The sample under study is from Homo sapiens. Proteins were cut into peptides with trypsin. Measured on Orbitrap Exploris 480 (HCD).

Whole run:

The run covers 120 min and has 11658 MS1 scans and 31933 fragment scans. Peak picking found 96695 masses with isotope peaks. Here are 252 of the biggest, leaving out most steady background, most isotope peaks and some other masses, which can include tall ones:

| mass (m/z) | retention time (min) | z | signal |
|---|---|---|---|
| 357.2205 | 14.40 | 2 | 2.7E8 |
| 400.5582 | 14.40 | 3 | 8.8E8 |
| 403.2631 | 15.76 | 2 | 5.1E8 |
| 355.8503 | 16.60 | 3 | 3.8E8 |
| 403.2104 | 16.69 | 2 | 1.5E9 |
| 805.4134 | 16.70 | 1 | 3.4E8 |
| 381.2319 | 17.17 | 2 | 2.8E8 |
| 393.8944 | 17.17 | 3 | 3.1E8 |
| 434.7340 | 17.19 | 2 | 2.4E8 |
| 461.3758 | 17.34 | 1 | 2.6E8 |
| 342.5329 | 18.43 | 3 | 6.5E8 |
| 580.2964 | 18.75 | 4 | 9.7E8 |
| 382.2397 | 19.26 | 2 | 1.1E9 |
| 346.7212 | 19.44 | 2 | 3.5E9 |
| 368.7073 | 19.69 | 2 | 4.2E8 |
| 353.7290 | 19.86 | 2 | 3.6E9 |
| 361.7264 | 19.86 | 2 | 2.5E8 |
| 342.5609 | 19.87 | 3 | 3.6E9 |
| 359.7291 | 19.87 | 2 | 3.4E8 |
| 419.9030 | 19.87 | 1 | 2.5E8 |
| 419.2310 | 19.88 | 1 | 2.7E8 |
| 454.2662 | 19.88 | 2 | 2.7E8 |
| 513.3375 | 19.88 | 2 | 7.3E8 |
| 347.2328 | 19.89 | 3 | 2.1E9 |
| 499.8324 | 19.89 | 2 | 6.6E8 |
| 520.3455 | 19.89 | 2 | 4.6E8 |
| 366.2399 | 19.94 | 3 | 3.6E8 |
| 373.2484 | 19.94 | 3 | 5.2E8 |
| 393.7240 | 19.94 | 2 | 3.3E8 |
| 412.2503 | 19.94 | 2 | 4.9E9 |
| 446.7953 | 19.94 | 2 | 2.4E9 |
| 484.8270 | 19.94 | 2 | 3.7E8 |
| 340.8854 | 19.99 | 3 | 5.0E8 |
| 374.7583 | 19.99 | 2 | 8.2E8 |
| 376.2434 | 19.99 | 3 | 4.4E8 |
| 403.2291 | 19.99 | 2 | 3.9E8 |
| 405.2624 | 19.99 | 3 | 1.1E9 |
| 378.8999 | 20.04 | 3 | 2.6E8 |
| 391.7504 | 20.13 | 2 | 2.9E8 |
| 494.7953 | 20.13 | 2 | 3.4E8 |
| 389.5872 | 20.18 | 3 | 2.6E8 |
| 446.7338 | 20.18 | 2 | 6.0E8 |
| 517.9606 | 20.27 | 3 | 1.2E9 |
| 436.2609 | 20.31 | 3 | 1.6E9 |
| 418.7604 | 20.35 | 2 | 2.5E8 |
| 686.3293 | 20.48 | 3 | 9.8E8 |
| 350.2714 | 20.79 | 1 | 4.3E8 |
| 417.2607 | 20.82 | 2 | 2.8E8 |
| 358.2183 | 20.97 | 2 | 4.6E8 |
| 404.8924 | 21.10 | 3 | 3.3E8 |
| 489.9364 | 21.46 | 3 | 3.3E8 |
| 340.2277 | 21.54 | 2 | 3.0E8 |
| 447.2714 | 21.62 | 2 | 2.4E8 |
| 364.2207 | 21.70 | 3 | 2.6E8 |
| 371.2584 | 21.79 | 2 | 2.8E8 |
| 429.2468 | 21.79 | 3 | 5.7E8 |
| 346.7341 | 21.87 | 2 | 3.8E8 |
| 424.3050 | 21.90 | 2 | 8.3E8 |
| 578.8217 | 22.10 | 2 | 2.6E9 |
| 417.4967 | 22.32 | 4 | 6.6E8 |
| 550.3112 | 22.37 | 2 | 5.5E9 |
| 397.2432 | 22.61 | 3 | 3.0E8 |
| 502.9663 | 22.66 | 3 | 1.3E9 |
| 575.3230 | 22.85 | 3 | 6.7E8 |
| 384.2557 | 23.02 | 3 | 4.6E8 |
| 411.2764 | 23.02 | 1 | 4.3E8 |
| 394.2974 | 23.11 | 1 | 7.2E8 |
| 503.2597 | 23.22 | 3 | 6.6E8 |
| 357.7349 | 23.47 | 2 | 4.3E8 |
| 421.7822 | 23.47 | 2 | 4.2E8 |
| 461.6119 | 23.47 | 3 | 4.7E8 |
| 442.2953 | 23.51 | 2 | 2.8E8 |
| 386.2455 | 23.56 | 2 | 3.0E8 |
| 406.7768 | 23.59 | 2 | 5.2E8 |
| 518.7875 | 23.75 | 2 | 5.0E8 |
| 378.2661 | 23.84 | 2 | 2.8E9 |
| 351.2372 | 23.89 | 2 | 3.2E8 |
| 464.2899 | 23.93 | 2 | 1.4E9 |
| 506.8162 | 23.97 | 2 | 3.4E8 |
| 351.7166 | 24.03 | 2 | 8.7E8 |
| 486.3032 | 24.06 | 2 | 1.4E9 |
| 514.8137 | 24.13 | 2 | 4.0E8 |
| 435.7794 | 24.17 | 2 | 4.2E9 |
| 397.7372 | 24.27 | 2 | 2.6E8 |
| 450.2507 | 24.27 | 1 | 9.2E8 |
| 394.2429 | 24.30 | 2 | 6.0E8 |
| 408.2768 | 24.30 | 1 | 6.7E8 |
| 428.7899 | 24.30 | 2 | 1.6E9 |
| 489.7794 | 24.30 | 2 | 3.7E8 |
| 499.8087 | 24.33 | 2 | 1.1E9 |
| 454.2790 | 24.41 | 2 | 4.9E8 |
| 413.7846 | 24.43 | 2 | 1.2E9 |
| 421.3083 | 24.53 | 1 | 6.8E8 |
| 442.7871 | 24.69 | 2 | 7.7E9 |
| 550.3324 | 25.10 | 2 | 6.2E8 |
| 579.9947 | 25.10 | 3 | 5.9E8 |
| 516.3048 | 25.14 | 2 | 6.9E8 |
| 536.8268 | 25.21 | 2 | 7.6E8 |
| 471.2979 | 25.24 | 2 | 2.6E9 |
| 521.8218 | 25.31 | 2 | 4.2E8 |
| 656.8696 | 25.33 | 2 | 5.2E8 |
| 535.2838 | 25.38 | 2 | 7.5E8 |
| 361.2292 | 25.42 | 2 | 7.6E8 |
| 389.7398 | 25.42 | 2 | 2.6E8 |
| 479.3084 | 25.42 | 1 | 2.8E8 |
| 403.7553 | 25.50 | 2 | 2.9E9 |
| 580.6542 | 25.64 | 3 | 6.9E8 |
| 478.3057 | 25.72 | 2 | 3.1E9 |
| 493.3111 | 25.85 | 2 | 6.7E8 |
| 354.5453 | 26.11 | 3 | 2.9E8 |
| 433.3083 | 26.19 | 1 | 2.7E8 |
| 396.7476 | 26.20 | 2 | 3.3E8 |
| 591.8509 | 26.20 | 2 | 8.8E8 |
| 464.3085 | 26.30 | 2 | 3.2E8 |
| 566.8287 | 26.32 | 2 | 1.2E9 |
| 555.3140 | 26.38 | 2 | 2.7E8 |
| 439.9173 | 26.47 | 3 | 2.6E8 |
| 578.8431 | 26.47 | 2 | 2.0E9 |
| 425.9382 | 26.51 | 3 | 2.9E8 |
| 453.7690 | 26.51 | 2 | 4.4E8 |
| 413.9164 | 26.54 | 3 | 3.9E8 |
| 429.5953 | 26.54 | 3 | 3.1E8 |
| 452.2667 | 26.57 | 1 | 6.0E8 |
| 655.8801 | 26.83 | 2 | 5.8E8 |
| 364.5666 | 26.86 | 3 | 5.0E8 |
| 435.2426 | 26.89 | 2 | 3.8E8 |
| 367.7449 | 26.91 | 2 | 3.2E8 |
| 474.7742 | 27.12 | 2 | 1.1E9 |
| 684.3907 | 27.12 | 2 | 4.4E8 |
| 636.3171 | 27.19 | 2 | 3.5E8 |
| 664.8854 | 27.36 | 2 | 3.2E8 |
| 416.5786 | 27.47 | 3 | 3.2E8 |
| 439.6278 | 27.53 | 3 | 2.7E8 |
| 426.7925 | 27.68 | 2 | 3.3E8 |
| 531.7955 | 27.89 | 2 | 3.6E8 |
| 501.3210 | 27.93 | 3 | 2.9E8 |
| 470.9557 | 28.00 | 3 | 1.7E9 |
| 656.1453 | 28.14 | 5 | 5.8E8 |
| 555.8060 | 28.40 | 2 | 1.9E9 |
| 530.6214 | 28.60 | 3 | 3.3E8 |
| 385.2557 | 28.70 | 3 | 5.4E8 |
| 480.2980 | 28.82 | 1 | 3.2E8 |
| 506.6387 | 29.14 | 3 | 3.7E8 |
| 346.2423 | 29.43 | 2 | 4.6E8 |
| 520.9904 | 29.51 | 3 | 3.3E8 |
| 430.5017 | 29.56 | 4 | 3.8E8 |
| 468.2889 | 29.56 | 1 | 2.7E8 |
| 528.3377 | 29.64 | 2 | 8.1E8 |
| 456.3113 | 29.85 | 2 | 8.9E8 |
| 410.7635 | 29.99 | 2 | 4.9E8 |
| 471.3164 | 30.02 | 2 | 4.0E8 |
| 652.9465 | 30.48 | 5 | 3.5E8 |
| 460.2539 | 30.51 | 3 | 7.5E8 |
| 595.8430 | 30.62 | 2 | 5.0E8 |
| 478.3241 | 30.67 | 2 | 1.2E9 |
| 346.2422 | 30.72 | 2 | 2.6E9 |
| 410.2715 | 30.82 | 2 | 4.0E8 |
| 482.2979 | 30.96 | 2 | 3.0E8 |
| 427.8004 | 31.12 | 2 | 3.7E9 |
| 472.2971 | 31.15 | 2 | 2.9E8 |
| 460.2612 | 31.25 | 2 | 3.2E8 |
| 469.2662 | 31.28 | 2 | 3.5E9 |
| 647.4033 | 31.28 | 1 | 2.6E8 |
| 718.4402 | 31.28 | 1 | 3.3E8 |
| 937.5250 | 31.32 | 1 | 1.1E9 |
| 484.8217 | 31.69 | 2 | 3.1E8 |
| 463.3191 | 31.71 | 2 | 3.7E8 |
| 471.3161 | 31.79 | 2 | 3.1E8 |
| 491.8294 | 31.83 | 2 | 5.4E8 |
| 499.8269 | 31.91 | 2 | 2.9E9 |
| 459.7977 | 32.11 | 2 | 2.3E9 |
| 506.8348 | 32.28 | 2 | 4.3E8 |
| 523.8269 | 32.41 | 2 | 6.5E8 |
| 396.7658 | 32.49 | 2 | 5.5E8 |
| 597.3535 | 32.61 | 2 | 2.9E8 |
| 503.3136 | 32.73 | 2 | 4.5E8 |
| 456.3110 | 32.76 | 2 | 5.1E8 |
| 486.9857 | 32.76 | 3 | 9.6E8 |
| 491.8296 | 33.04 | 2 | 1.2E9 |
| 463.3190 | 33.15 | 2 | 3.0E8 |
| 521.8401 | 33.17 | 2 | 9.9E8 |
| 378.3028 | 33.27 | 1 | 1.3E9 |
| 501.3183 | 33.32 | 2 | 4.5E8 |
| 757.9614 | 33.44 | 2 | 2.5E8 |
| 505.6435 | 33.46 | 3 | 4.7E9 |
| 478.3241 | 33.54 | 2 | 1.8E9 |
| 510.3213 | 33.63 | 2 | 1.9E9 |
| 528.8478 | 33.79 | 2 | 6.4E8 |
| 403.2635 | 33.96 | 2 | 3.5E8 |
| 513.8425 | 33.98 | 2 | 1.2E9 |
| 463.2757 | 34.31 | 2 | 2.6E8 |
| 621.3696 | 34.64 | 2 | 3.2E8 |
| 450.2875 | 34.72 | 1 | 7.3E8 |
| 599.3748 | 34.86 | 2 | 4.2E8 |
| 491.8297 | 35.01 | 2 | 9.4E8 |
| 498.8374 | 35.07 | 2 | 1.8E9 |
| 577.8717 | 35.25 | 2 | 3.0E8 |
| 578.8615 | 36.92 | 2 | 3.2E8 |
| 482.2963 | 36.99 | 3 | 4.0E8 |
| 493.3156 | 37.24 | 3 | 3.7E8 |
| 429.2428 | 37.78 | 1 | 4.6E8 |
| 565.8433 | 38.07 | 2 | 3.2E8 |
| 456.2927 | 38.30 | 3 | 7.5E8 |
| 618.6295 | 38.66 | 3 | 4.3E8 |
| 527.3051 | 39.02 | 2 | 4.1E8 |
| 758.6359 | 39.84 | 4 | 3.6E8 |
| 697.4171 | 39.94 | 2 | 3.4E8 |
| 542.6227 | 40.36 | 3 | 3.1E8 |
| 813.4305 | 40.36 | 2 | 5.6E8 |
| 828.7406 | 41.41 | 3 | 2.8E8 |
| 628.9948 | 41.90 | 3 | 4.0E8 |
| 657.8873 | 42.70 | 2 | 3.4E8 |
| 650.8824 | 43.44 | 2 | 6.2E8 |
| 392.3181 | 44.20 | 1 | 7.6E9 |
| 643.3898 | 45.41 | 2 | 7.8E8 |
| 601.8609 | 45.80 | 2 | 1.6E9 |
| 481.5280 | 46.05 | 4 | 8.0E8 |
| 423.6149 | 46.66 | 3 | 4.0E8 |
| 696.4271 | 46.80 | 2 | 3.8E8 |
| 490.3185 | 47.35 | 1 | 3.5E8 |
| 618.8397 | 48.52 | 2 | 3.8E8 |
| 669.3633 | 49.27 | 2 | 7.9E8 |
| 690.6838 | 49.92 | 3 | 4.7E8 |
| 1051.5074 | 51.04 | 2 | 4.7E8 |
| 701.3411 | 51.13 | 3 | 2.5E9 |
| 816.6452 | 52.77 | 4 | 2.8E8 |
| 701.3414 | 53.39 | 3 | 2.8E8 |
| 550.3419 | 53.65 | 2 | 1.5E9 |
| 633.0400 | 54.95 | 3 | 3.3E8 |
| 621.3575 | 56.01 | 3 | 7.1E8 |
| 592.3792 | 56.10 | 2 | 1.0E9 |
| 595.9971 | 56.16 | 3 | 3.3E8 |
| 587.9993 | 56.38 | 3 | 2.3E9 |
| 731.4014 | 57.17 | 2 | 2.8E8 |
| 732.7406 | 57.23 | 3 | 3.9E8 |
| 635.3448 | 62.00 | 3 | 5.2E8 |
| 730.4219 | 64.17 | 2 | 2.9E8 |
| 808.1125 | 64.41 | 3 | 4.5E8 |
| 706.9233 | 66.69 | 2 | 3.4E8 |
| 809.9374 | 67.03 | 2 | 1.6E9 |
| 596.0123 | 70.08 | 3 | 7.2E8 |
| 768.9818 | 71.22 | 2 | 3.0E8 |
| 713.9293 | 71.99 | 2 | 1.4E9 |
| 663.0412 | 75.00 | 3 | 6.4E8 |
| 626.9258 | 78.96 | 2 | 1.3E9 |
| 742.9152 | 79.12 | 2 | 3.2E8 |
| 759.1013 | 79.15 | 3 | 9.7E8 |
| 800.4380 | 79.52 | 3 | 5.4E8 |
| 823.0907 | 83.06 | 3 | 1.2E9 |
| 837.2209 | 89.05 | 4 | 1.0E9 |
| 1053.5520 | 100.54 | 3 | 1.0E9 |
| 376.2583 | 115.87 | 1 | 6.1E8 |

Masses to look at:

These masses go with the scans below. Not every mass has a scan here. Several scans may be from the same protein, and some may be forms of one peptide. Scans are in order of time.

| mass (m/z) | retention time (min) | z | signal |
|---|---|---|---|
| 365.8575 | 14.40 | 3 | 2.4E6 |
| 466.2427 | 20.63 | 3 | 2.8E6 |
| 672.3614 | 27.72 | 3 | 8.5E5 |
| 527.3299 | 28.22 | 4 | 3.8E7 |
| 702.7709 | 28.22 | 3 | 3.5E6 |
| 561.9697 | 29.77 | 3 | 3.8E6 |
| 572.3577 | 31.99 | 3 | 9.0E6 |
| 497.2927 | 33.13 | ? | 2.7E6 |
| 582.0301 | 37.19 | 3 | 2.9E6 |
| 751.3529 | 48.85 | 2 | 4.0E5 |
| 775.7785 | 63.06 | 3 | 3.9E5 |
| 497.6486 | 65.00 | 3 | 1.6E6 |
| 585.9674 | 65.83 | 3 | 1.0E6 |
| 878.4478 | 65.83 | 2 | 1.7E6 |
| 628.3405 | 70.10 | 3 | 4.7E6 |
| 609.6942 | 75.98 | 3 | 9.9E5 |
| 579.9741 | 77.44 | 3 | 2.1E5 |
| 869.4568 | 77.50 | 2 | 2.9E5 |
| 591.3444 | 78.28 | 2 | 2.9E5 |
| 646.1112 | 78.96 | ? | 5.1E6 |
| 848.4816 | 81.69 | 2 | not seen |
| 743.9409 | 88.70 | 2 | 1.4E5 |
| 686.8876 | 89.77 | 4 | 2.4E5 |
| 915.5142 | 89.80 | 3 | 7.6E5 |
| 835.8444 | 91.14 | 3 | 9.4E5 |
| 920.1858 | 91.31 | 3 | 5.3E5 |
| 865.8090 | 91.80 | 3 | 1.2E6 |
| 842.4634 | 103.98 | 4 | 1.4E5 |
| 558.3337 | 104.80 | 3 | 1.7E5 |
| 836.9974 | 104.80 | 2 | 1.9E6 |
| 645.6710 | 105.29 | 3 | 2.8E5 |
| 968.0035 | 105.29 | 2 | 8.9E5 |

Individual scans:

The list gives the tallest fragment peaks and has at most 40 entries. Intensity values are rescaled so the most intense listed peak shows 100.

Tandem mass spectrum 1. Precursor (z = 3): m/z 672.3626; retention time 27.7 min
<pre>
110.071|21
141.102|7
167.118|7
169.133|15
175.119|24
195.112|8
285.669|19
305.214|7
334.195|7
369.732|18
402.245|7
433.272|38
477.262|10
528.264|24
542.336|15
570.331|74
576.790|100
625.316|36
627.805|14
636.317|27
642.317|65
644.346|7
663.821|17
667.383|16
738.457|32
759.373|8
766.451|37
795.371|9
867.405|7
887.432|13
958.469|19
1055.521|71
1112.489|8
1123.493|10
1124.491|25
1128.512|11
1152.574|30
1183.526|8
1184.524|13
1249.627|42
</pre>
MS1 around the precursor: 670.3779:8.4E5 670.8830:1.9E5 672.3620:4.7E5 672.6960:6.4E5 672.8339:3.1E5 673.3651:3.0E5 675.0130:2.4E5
Interpretation: (+304.21)-QHPVPPPAQN(+0.98)QNQVR
Confidence: probable
Competing matches: (+304.21)-QHPVPPPAQNQN(+0.98)QVR (outside chance)
Localization is not certain.
Fragment annotation (best match):
- y10++, 576.790
- b2, 570.331
- y9, 1055.521
- y11, 1249.627
- b1, 433.272
- b4, 766.451
- y11++, 625.316
- a4, 738.457
- y10, 1152.574
- y9++, 528.264
- y1, 175.119
- immonium H, 110.071
- b2++, 285.669
- y8, 958.469
- b3, 667.383
- a2, 542.336
- y7, 887.432
- internal PP, 195.112
- y6, 759.373
- intact tag, 305.214
- b3++, 334.195
- y5, 644.346
- y3, 402.245
- internal PP-CO, 167.118

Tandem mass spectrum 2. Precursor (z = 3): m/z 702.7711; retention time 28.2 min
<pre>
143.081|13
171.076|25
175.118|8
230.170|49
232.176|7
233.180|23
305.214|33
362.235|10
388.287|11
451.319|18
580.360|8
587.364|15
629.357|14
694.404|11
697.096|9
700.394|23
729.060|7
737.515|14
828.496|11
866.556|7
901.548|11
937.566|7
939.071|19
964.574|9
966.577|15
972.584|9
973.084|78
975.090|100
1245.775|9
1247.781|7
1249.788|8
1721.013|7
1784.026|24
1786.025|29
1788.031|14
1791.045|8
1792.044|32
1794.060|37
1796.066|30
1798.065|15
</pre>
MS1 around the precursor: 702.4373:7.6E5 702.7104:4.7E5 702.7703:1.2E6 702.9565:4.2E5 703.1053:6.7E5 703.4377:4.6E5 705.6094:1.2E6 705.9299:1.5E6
Interpretation: (+304.21)-K(+304.21)ENK(+304.21)NEK(+304.21)
Confidence: probable
Fragment annotation:
- intact tag, 305.214
- y1, 451.319
- b1, 737.515
- b6++, 828.496
- y3, 694.404
- prec-NH3+++, 697.096
- y2, 580.360
- b2, 866.556

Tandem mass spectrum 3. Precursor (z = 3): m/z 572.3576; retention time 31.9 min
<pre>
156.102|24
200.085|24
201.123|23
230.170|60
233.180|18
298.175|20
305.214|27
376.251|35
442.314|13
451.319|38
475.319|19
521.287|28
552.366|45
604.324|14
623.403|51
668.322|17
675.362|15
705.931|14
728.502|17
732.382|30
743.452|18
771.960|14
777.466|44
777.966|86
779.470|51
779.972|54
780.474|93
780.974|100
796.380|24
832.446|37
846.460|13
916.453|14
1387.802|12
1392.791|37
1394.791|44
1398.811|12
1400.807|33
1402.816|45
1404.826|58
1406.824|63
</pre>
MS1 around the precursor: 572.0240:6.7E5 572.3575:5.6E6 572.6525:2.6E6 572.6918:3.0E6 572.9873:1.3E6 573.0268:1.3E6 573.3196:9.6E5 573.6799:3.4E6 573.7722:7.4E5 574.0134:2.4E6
Interpretation: (+304.21)-AVNQDK(+304.21)K(+304.21)
Confidence: probable
Fragment annotation:
- y1, 451.319
- b5, 832.446
- b1, 376.251
- intact tag, 305.214
- b2, 475.319
- y2++, 442.314

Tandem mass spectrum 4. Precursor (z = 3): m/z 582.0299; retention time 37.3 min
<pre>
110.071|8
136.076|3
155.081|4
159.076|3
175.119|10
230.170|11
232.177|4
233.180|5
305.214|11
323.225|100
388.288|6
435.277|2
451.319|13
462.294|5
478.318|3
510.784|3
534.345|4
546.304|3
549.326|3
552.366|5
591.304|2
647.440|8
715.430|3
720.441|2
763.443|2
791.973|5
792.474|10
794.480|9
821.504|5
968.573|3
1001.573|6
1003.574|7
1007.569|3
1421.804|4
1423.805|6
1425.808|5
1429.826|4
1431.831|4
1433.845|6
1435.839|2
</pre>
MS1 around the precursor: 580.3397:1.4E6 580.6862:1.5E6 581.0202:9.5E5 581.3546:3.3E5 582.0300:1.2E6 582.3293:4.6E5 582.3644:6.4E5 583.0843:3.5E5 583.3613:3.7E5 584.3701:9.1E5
Interpretation: (+304.21)-K(+304.21)ADSSPVK(+304.21)
Confidence: favoured
Fragment annotation:
- y1, 451.319
- intact tag, 305.214
- y3, 647.440
- y5, 821.504
- b3++, 462.294
- y7, 1007.569
- b5++, 549.326

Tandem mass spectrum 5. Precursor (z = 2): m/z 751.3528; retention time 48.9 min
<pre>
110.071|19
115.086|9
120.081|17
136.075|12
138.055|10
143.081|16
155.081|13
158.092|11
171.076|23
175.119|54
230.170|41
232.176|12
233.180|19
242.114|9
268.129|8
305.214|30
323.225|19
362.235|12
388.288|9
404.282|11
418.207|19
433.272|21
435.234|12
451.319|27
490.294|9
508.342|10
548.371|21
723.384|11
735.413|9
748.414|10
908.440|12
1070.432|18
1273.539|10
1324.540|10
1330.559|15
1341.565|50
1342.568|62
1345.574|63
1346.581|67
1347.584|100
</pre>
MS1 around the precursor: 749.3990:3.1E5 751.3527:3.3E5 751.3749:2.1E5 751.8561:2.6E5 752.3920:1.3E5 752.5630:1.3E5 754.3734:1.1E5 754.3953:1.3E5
Interpretation: (+304.21)-QGWAC(+57.02)C(+57.02)PYR
Confidence: probable
Fragment annotation:
- y1, 175.119
- intact tag, 305.214
- b1, 433.272
- y3-NH3, 418.207
- immonium Y, 136.075
- y3, 435.234
- y1-NH3, 158.092
- b2, 490.294

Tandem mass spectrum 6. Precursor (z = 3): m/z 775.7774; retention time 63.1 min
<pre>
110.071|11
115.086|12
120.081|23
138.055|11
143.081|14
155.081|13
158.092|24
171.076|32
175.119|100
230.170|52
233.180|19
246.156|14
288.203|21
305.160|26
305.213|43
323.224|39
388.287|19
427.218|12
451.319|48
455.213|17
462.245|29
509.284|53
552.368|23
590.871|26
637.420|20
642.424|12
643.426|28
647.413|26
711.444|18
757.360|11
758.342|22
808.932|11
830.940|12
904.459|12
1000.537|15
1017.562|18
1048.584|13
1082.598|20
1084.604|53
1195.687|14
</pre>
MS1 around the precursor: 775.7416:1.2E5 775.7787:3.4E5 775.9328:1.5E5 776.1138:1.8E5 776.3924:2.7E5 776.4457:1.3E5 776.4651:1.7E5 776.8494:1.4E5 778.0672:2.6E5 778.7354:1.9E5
Interpretation: (+304.21)-TSPGRVDLPGSSTTLTK(+304.21)
Confidence: probable
Fragment annotation:
- b7++, 509.284
- y1, 451.319
- intact tag, 305.213
- y2, 552.368
- b7, 1017.562
- b7-NH3, 1000.537
- y9, 1195.687
- b14++, 830.940

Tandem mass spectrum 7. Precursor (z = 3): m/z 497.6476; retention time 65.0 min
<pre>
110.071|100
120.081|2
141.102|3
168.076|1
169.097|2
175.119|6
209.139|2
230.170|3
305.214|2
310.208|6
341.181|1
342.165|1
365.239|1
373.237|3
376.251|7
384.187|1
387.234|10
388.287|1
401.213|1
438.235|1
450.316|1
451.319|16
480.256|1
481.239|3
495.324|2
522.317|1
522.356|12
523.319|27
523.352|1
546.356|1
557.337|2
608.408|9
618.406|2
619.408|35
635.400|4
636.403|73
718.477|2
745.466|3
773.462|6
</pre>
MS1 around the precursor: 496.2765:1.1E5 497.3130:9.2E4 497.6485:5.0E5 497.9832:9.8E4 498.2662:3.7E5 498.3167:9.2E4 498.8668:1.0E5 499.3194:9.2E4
Interpretation: (+304.21)-AFLHVPAK(+304.21)
Confidence: secure
Fragment annotation:
- immonium H, 110.071
- b3, 636.403
- y3, 619.408
- b2, 523.319
- y1, 451.319
- y2, 522.356
- b4++, 387.234
- a3, 608.408
- b1, 376.251
- b4, 773.462
- y3++, 310.208
- a4, 745.466
- internal PA-CO, 141.102
- intact tag, 305.214
- immonium F, 120.081
- a2, 495.324
- y4, 718.477
- internal PA, 169.097

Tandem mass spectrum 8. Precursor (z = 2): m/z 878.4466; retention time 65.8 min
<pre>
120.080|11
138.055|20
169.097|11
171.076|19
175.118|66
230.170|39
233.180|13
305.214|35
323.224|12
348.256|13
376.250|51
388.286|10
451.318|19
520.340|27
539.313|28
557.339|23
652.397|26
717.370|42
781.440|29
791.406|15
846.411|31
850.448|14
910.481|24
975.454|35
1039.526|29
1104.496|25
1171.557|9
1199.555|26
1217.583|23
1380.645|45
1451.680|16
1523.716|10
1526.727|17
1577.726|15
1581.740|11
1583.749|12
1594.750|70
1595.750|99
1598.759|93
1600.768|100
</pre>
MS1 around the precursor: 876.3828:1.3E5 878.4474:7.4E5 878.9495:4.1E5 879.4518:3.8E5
Interpretation: (+304.21)-AYLEEEC(+57.02)PATLR
Confidence: secure
Fragment annotation:
- y1, 175.118
- b1, 376.250
- y11, 1380.645
- y6, 717.370
- y8, 975.454
- intact tag, 305.214
- y7, 846.411
- b6, 1039.526
- b4, 781.440
- b2, 539.313
- b7, 1199.555
- b3, 652.397
- y9, 1104.496
- b5, 910.481
- y10, 1217.583
- y5, 557.339
- a1, 348.256
- internal PA, 169.097
- a7, 1171.557

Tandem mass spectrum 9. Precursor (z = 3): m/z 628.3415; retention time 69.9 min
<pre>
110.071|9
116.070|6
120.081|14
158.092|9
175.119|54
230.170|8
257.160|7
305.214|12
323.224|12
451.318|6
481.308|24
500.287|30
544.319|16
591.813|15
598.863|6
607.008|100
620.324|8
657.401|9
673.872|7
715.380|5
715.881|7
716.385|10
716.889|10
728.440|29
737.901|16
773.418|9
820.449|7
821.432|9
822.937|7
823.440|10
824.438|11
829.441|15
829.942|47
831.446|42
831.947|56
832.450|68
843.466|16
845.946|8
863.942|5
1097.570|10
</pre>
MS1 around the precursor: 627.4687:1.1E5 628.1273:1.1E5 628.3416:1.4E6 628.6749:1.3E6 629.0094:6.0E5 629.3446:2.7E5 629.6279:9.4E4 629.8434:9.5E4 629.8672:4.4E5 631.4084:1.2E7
Interpretation: (+304.21)-M(+15.99)FGIDRDAIAQAVR
Confidence: secure
Fragment annotation:
- prec-CH4SO+++, 607.008
- y1, 175.119
- y9++, 500.287
- y7, 728.440
- y5, 544.319
- y8, 843.466
- immonium F, 120.081
- intact tag, 305.214
- y10-NH3, 1097.570
- y13++ isotope, 716.889
- y13++, 716.385
- y6, 657.401
- y1-NH3, 158.092
- b13-H2O++, 845.946
- y2-NH3, 257.160
- b5-CH4SO, 820.449

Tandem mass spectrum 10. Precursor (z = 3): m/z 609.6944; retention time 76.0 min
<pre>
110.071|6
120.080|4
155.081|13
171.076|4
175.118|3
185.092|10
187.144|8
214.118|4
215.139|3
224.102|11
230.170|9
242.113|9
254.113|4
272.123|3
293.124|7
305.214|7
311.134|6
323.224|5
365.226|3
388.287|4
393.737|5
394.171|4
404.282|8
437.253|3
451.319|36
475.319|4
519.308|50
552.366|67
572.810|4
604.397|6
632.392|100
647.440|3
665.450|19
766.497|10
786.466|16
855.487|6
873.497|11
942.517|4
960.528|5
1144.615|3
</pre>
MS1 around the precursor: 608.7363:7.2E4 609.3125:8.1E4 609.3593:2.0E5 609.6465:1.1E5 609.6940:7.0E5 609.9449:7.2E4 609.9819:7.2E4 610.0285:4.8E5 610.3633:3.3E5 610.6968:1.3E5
Against scan 6, this peptide measures about 498.25 Da lighter. Recurring here: scan 6's y1 and y2. Shifted by that mass: that scan's b7 to 519.308 (b2 here).
Interpretation: (+304.21)-VDLPGSSTTLTK(+304.21)
Confidence: secure
Fragment annotation:
- b3, 632.392
- y2, 552.366
- b2, 519.308
- y1, 451.319
- y3, 665.450
- b5, 786.466
- internal PG, 155.081
- internal PGS-H2O, 224.102
- b6, 873.497
- y4, 766.497
- internal PGS, 242.113
- internal TL-CO, 187.144
- b1, 404.282
- intact tag, 305.214
- b6-H2O, 855.487
- a3, 604.397
- b7, 960.528
- b7-H2O, 942.517
- b9-H2O, 1144.615
- internal TL, 215.139
- y3-H2O, 647.440

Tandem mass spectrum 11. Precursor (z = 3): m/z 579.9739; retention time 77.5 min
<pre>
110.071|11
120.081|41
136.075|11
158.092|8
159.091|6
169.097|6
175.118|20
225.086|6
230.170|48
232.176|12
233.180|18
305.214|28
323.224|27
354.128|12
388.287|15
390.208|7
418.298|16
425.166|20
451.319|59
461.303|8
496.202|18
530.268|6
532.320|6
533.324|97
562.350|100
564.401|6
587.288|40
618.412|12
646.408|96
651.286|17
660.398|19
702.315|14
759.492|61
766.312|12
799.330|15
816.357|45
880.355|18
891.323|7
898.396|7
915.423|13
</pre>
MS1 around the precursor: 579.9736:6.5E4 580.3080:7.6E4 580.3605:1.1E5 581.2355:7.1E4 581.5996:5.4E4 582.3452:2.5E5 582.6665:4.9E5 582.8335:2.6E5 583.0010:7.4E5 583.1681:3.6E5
Interpretation: (+304.21)-IDILVNN(+0.98)GGM(+15.99)SQR
Confidence: secure
Fragment annotation:
- b2, 533.324
- b3, 646.408
- b4, 759.492
- y8-CH4SO, 816.357
- y6-CH4SO, 587.288
- intact tag, 305.214
- y1, 175.118
- y8, 880.355
- y6, 651.286
- b1, 418.298
- y7-CH4SO, 702.315
- y9-CH4SO, 915.423
- a3, 618.412
- y7, 766.312
- y1-NH3, 158.092
- y3, 390.208
- y5-CH4SO, 530.268

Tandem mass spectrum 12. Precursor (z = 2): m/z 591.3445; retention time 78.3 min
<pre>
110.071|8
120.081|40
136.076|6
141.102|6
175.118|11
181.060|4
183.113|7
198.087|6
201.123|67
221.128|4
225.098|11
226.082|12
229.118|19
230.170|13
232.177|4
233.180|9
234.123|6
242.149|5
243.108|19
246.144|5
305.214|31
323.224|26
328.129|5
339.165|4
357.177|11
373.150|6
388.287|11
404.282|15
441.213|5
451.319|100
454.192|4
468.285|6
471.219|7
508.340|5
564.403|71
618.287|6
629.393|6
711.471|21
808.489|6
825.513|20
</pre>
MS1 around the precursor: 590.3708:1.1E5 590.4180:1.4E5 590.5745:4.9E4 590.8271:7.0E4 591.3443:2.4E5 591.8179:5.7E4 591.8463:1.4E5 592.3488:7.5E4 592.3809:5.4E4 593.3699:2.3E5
Interpretation: DLQNFLK(+304.21)
Confidence: secure
Fragment annotation:
- y1, 451.319
- y2, 564.403
- a2, 201.123
- immonium F, 120.081
- intact tag, 305.214
- y3, 711.471
- y4, 825.513
- b2, 229.118
- internal QN, 243.108
- b3, 357.177
- b4, 471.219
- b5, 618.287
- y4-NH3, 808.489
- internal LQ, 242.149
- b4-NH3, 454.192
- b3-H2O, 339.165

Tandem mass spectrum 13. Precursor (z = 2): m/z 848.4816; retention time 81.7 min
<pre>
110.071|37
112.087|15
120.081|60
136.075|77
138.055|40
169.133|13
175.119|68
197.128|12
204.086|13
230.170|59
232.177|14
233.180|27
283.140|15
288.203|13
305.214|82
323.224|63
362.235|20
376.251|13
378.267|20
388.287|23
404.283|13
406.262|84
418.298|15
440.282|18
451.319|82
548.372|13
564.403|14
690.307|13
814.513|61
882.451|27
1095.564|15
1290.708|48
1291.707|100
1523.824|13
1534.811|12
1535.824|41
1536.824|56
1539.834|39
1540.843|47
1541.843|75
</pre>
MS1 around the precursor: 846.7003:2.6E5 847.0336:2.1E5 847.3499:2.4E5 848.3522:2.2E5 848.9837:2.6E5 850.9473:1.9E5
Interpretation: (+304.21)-TPYTDVNIVTIR
Confidence: favoured
Fragment annotation:
- b1, 406.262
- intact tag, 305.214
- immonium Y, 136.075
- y1, 175.119
- y7, 814.513
- y11, 1290.708
- b5, 882.451
- a1, 378.267
- immonium R-NH3, 112.087
- b7, 1095.564
- internal PYTDVN, 690.307
- y2, 288.203

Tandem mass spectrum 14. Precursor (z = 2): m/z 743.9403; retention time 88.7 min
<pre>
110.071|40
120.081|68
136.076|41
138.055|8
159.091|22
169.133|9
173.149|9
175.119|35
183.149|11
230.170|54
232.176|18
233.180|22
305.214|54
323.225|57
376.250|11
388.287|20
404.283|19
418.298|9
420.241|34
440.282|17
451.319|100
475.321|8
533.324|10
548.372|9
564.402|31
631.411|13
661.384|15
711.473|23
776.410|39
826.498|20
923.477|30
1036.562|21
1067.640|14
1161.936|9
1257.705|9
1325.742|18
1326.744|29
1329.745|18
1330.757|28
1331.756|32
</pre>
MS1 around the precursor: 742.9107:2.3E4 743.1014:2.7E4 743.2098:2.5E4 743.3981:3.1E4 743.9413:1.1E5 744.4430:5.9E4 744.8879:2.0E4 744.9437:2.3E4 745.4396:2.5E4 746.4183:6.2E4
Relative to scan 12, this peptide measures about 305.19 Da heavier. The peaks in common include that scan's y1, y2 and y3. Shifted by that mass: that scan's b4 to 776.410, b5 to 923.477.
Interpretation: (+304.21)-DLQN(+0.98)FLK(+304.21)
Confidence: secure
Fragment annotation:
- y1, 451.319
- immonium F, 120.081
- intact tag, 305.214
- b4, 776.410
- b1, 420.241
- y2, 564.402
- b5, 923.477
- y3, 711.473
- b6, 1036.562
- y4, 826.498
- b3, 661.384
- y6, 1067.640
- b2, 533.324

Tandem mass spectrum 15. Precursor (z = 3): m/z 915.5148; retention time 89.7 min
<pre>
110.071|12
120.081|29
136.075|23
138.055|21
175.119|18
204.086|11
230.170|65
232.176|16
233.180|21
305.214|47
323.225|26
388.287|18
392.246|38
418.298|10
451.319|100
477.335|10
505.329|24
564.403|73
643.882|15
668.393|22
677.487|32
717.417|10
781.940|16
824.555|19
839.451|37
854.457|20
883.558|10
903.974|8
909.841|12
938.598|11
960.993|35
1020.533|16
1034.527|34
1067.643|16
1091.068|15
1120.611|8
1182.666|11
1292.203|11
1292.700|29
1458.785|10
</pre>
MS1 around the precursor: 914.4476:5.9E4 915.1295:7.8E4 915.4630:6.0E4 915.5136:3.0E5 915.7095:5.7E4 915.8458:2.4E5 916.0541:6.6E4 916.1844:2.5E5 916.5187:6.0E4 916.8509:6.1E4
Interpretation: (+304.21)-SIYGEK(+304.21)FEDENFILK(+304.21)
Confidence: secure
Fragment annotation:
- y1, 451.319
- y2, 564.403
- intact tag, 305.214
- b1, 392.246
- b9++, 839.451
- b11++, 960.993
- b12++, 1034.527
- y3, 677.487
- immonium F, 120.081
- b2, 505.329
- immonium Y, 136.075
- b3, 668.393
- b5, 854.457
- y4, 824.555
- y6, 1067.643
- b8++, 781.940
- b6++, 643.882
- b13++, 1091.068
- prec-NH3+++, 909.841
- y5, 938.598
- y7, 1182.666
- b7++, 717.417
- y9, 1458.785
- a2, 477.335
- b10++, 903.974
- y13++, 1120.611

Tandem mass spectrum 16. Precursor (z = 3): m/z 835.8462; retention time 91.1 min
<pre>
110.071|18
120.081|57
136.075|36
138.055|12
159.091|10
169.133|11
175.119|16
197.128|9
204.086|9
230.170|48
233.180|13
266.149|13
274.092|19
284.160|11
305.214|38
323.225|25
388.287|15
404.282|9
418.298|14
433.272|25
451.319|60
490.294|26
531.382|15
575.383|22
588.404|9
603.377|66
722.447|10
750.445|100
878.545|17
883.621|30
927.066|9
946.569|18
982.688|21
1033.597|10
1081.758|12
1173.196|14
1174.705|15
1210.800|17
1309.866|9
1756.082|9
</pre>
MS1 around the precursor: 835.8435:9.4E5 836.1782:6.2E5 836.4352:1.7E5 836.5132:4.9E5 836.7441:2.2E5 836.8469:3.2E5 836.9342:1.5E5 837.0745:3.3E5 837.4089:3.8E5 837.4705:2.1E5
Interpretation: (+304.21)-QGIFPVSYVEVVK(+304.21)K(+304.21)
Confidence: secure
Fragment annotation:
- b4, 750.445
- b3, 603.377
- y1, 451.319
- immonium F, 120.081
- intact tag, 305.214
- immonium Y, 136.075
- y2, 883.621
- b2, 490.294
- b1, 433.272
- a3, 575.383
- y3, 982.688
- b6, 946.569
- y10++, 878.545
- y5, 1210.800
- internal PVS-H2O, 266.149
- y4, 1081.758
- internal PVS, 284.160
- internal PV-CO, 169.133
- a4, 722.447
- b7, 1033.597
- y6, 1309.866
- y10, 1756.082
- internal PV, 197.128

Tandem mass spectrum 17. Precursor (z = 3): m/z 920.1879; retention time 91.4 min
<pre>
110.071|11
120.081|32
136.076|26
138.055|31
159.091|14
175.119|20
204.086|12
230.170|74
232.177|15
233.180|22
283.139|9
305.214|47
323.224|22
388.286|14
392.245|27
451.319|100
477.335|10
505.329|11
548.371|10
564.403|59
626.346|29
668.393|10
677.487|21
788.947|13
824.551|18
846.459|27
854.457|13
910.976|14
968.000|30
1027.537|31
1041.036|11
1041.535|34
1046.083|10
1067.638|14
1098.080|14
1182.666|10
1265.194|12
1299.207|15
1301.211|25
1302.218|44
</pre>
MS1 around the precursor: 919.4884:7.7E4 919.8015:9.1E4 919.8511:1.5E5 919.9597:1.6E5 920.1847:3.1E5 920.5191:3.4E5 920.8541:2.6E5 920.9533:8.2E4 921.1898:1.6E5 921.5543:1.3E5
Compared with scan 15, this peptide measures about 14.02 Da heavier. Recurring here: scan 15's b3, b5, y1, y2, y3, y4, y6 and y7. Moved by the same mass, divided by the ion's charge: scan 15's b8++ to 788.947, b9++ to 846.459, b10++ to 910.976, b11++ to 968.000, b12++ to 1041.535.
Interpretation: (+304.21)-SIYGEK(+304.21)FE(+14.02)DENFILK(+304.21)
Confidence: probable
Fragment annotation:
- y1, 451.319
- y2, 564.403
- intact tag, 305.214
- b12++, 1041.535
- immonium F, 120.081
- b11++, 968.000
- b1, 392.245
- b9++, 846.459
- immonium Y, 136.076
- y3, 677.487
- y4, 824.551
- b10++, 910.976
- b13++, 1098.080
- y6, 1067.638
- b8++, 788.947
- b5, 854.457
- b2, 505.329
- b3, 668.393
- a2, 477.335
- y7, 1182.666
- y12++, 1046.083

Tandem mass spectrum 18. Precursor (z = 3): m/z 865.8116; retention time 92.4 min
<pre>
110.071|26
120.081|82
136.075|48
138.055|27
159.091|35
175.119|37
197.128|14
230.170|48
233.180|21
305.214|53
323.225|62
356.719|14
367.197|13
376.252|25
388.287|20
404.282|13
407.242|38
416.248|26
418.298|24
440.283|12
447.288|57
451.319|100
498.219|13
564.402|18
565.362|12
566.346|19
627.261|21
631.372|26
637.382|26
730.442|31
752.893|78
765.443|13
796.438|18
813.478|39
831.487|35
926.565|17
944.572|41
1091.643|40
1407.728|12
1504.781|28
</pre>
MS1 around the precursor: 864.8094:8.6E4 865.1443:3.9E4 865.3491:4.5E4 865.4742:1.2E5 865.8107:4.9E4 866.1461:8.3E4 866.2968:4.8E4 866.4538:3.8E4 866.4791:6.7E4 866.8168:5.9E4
Interpretation: (+304.21)-AAPSVTLFPPSSEELQAN(+0.98)K(+304.21)
Confidence: secure
Fragment annotation:
- y1, 451.319
- immonium F, 120.081
- y11++, 752.893
- b2, 447.288
- intact tag, 305.214
- b7, 944.572
- b8, 1091.643
- b6-H2O, 813.478
- b6, 831.487
- b5, 730.442
- y11, 1504.781
- b4, 631.372
- y3, 637.382
- b1, 376.252
- internal PPSSEE, 627.261
- y2, 566.346
- b7-H2O, 926.565
- internal PPSSE, 498.219
- y4, 765.443
- y10, 1407.728

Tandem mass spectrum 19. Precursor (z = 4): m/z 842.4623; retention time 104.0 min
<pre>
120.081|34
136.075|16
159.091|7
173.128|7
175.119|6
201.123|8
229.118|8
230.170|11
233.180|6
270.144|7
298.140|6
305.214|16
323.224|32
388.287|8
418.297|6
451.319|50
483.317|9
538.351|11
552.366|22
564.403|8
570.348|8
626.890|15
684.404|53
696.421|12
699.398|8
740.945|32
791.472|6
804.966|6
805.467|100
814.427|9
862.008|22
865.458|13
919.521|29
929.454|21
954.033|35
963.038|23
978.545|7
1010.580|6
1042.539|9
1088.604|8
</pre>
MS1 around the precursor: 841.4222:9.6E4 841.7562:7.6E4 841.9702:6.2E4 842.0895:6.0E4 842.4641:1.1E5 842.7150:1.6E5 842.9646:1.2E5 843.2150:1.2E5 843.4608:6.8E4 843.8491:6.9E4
Interpretation: (+304.21)-EK(+304.21)VSSIDLEIDSLSSLLDDM(+15.99)TK(+304.21)
Confidence: secure
Fragment annotation:
- b9++, 805.467
- b7++, 684.404
- y1, 451.319
- b12-H2O++, 954.033
- b8++, 740.945
- b11++, 919.521
- b12++, 963.038
- y2, 552.366
- b10++, 862.008
- y5, 929.454
- intact tag, 305.214
- b6++, 626.890
- y5-CH4SO, 865.458
- b3++, 483.317
- y4, 814.427
- y6, 1042.539
- internal SI, 201.123
- internal ID, 229.118
- b5++, 570.348
- y3, 699.398
- y6-CH4SO, 978.545
- internal SI-CO, 173.128
- b13-H2O++, 1010.580

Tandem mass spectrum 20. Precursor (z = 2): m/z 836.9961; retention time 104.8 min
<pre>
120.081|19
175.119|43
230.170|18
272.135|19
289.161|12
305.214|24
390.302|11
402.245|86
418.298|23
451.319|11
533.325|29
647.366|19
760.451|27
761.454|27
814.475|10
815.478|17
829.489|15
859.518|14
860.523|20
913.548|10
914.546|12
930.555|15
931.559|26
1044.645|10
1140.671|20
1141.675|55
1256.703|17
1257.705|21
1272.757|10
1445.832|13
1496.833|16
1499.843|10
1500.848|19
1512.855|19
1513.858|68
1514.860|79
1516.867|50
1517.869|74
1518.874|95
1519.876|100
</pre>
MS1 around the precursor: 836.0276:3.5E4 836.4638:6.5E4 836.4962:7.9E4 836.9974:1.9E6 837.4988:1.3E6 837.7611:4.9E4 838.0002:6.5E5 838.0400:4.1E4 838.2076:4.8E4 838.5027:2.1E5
Interpretation: (+304.21)-LDNLVAILDINR
Confidence: secure
Fragment annotation:
- y3, 402.245
- y1, 175.119
- b2, 533.325
- b4, 760.451
- intact tag, 305.214
- b1, 418.298
- y10, 1140.671
- b3, 647.366
- y2-NH3, 272.135
- b6, 930.555
- b5, 859.518
- y2, 289.161
- a1, 390.302
- y7, 814.475
- y8, 913.548

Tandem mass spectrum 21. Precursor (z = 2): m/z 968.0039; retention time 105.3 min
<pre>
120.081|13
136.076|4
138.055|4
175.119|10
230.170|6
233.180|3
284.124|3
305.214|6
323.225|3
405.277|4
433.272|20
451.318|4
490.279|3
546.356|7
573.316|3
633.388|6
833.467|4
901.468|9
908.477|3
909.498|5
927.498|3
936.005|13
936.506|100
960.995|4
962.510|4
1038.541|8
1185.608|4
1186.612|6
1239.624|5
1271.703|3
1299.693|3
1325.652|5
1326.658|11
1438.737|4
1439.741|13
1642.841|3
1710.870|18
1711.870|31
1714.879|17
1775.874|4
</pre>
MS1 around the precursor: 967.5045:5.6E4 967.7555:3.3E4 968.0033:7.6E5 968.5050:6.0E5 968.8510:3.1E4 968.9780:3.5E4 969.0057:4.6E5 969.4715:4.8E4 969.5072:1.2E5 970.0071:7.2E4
Interpretation: (+304.21)-QLSFEEFIM(+15.99)LMAR
Confidence: probable
Fragment annotation:
- b1, 433.272
- immonium F, 120.081
- prec-CH4SO++, 936.005
- y1, 175.119
- b6, 1038.541
- b2, 546.356
- b7 isotope, 1186.612
- intact tag, 305.214
- b3, 633.388
- b5, 909.498
- y11-CH4SO, 1325.652
- b7, 1185.608
- y12-CH4SO, 1438.737
- y8-CH4SO, 962.510
- y7-CH4SO, 833.467
- a1, 405.277
- y4, 490.279
- y5-CH4SO, 573.316

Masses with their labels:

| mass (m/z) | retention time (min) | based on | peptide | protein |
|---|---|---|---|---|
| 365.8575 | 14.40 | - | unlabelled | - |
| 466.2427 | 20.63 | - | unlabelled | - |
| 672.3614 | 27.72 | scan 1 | (+304.21)-QHPVPPPAQN(+0.98)QNQVR (site uncertain) | ZYX |
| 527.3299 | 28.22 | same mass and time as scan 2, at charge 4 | (+304.21)-K(+304.21)ENK(+304.21)NEK(+304.21) | S100A9 |
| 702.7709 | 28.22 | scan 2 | (+304.21)-K(+304.21)ENK(+304.21)NEK(+304.21) | S100A9 |
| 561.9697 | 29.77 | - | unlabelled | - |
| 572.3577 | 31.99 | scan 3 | (+304.21)-AVNQDK(+304.21)K(+304.21) | ATP2A2 (or a close relative) |
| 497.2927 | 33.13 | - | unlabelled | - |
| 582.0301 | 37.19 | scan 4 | (+304.21)-K(+304.21)ADSSPVK(+304.21) (uncertain) | IGLC2 (or a close relative), if the peptide is right |
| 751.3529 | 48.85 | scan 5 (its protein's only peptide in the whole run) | (+304.21)-QGWAC(+57.02)C(+57.02)PYR | GRN (rests on one peptide) |
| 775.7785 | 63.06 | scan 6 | (+304.21)-TSPGRVDLPGSSTTLTK(+304.21) | SORBS2 |
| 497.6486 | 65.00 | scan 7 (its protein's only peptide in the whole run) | (+304.21)-AFLHVPAK(+304.21) | NID1 (rests on one peptide) |
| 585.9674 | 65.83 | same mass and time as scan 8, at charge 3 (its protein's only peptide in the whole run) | (+304.21)-AYLEEEC(+57.02)PATLR | AZGP1 (rests on one peptide) |
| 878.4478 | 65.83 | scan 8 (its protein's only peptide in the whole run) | (+304.21)-AYLEEEC(+57.02)PATLR | AZGP1 (rests on one peptide) |
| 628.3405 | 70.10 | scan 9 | (+304.21)-M(+15.99)FGIDRDAIAQAVR | TKT |
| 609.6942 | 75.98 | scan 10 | (+304.21)-VDLPGSSTTLTK(+304.21) | SORBS2 |
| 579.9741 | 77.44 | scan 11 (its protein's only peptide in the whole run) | (+304.21)-IDILVNN(+0.98)GGM(+15.99)SQR | DHRS7 (rests on one peptide) |
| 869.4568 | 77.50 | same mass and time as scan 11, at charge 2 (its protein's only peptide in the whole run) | (+304.21)-IDILVNN(+0.98)GGM(+15.99)SQR | DHRS7 (rests on one peptide) |
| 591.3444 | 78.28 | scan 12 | DLQNFLK(+304.21) | S100A9 |
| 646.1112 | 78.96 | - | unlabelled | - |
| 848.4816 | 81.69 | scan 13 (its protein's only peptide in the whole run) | (+304.21)-TPYTDVNIVTIR (uncertain) | IDH3A, if the peptide is right (rests on one peptide) |
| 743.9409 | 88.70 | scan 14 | (+304.21)-DLQN(+0.98)FLK(+304.21) | S100A9 |
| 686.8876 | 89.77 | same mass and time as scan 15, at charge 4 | (+304.21)-SIYGEK(+304.21)FEDENFILK(+304.21) | PPIA |
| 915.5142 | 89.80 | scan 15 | (+304.21)-SIYGEK(+304.21)FEDENFILK(+304.21) | PPIA |
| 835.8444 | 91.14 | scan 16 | (+304.21)-QGIFPVSYVEVVK(+304.21)K(+304.21) | SORBS2 |
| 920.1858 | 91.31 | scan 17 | (+304.21)-SIYGEK(+304.21)FE(+14.02)DENFILK(+304.21) | PPIA |
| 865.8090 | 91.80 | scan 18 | (+304.21)-AAPSVTLFPPSSEELQAN(+0.98)K(+304.21) | IGLC2 (or a close relative) |
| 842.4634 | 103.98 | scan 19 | (+304.21)-EK(+304.21)VSSIDLEIDSLSSLLDDM(+15.99)TK(+304.21) | ZYX |
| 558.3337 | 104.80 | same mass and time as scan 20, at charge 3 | (+304.21)-LDNLVAILDINR | TKT |
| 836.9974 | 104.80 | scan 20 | (+304.21)-LDNLVAILDINR | TKT |
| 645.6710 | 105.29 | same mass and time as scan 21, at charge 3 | (+304.21)-QLSFEEFIM(+15.99)LMAR | S100A9 |
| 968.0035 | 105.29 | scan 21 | (+304.21)-QLSFEEFIM(+15.99)LMAR | S100A9 |

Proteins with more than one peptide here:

- Scans 1 and 19: 2 peptides of Zyxin (ZYX, Q15942). These scans cover residues 139-160 and 329-343 of its 572 residues.
- Scans 2, 12, 14 and 21: 3 peptides of Protein S100-A9 (S100A9, P06702). These scans cover residues 44-57 and 73-85 of its 114 residues.
- Scans 6, 10 and 16: 3 peptides of Sorbin and SH3 domain-containing protein 2 (SORBS2, O94875). These scans cover residues 277-293 and 986-999 of its 1100 residues.
- Scans 9 and 20: 2 peptides of Transketolase (TKT, P29401). These scans cover residues 175-186 and 604-617 of its 623 residues.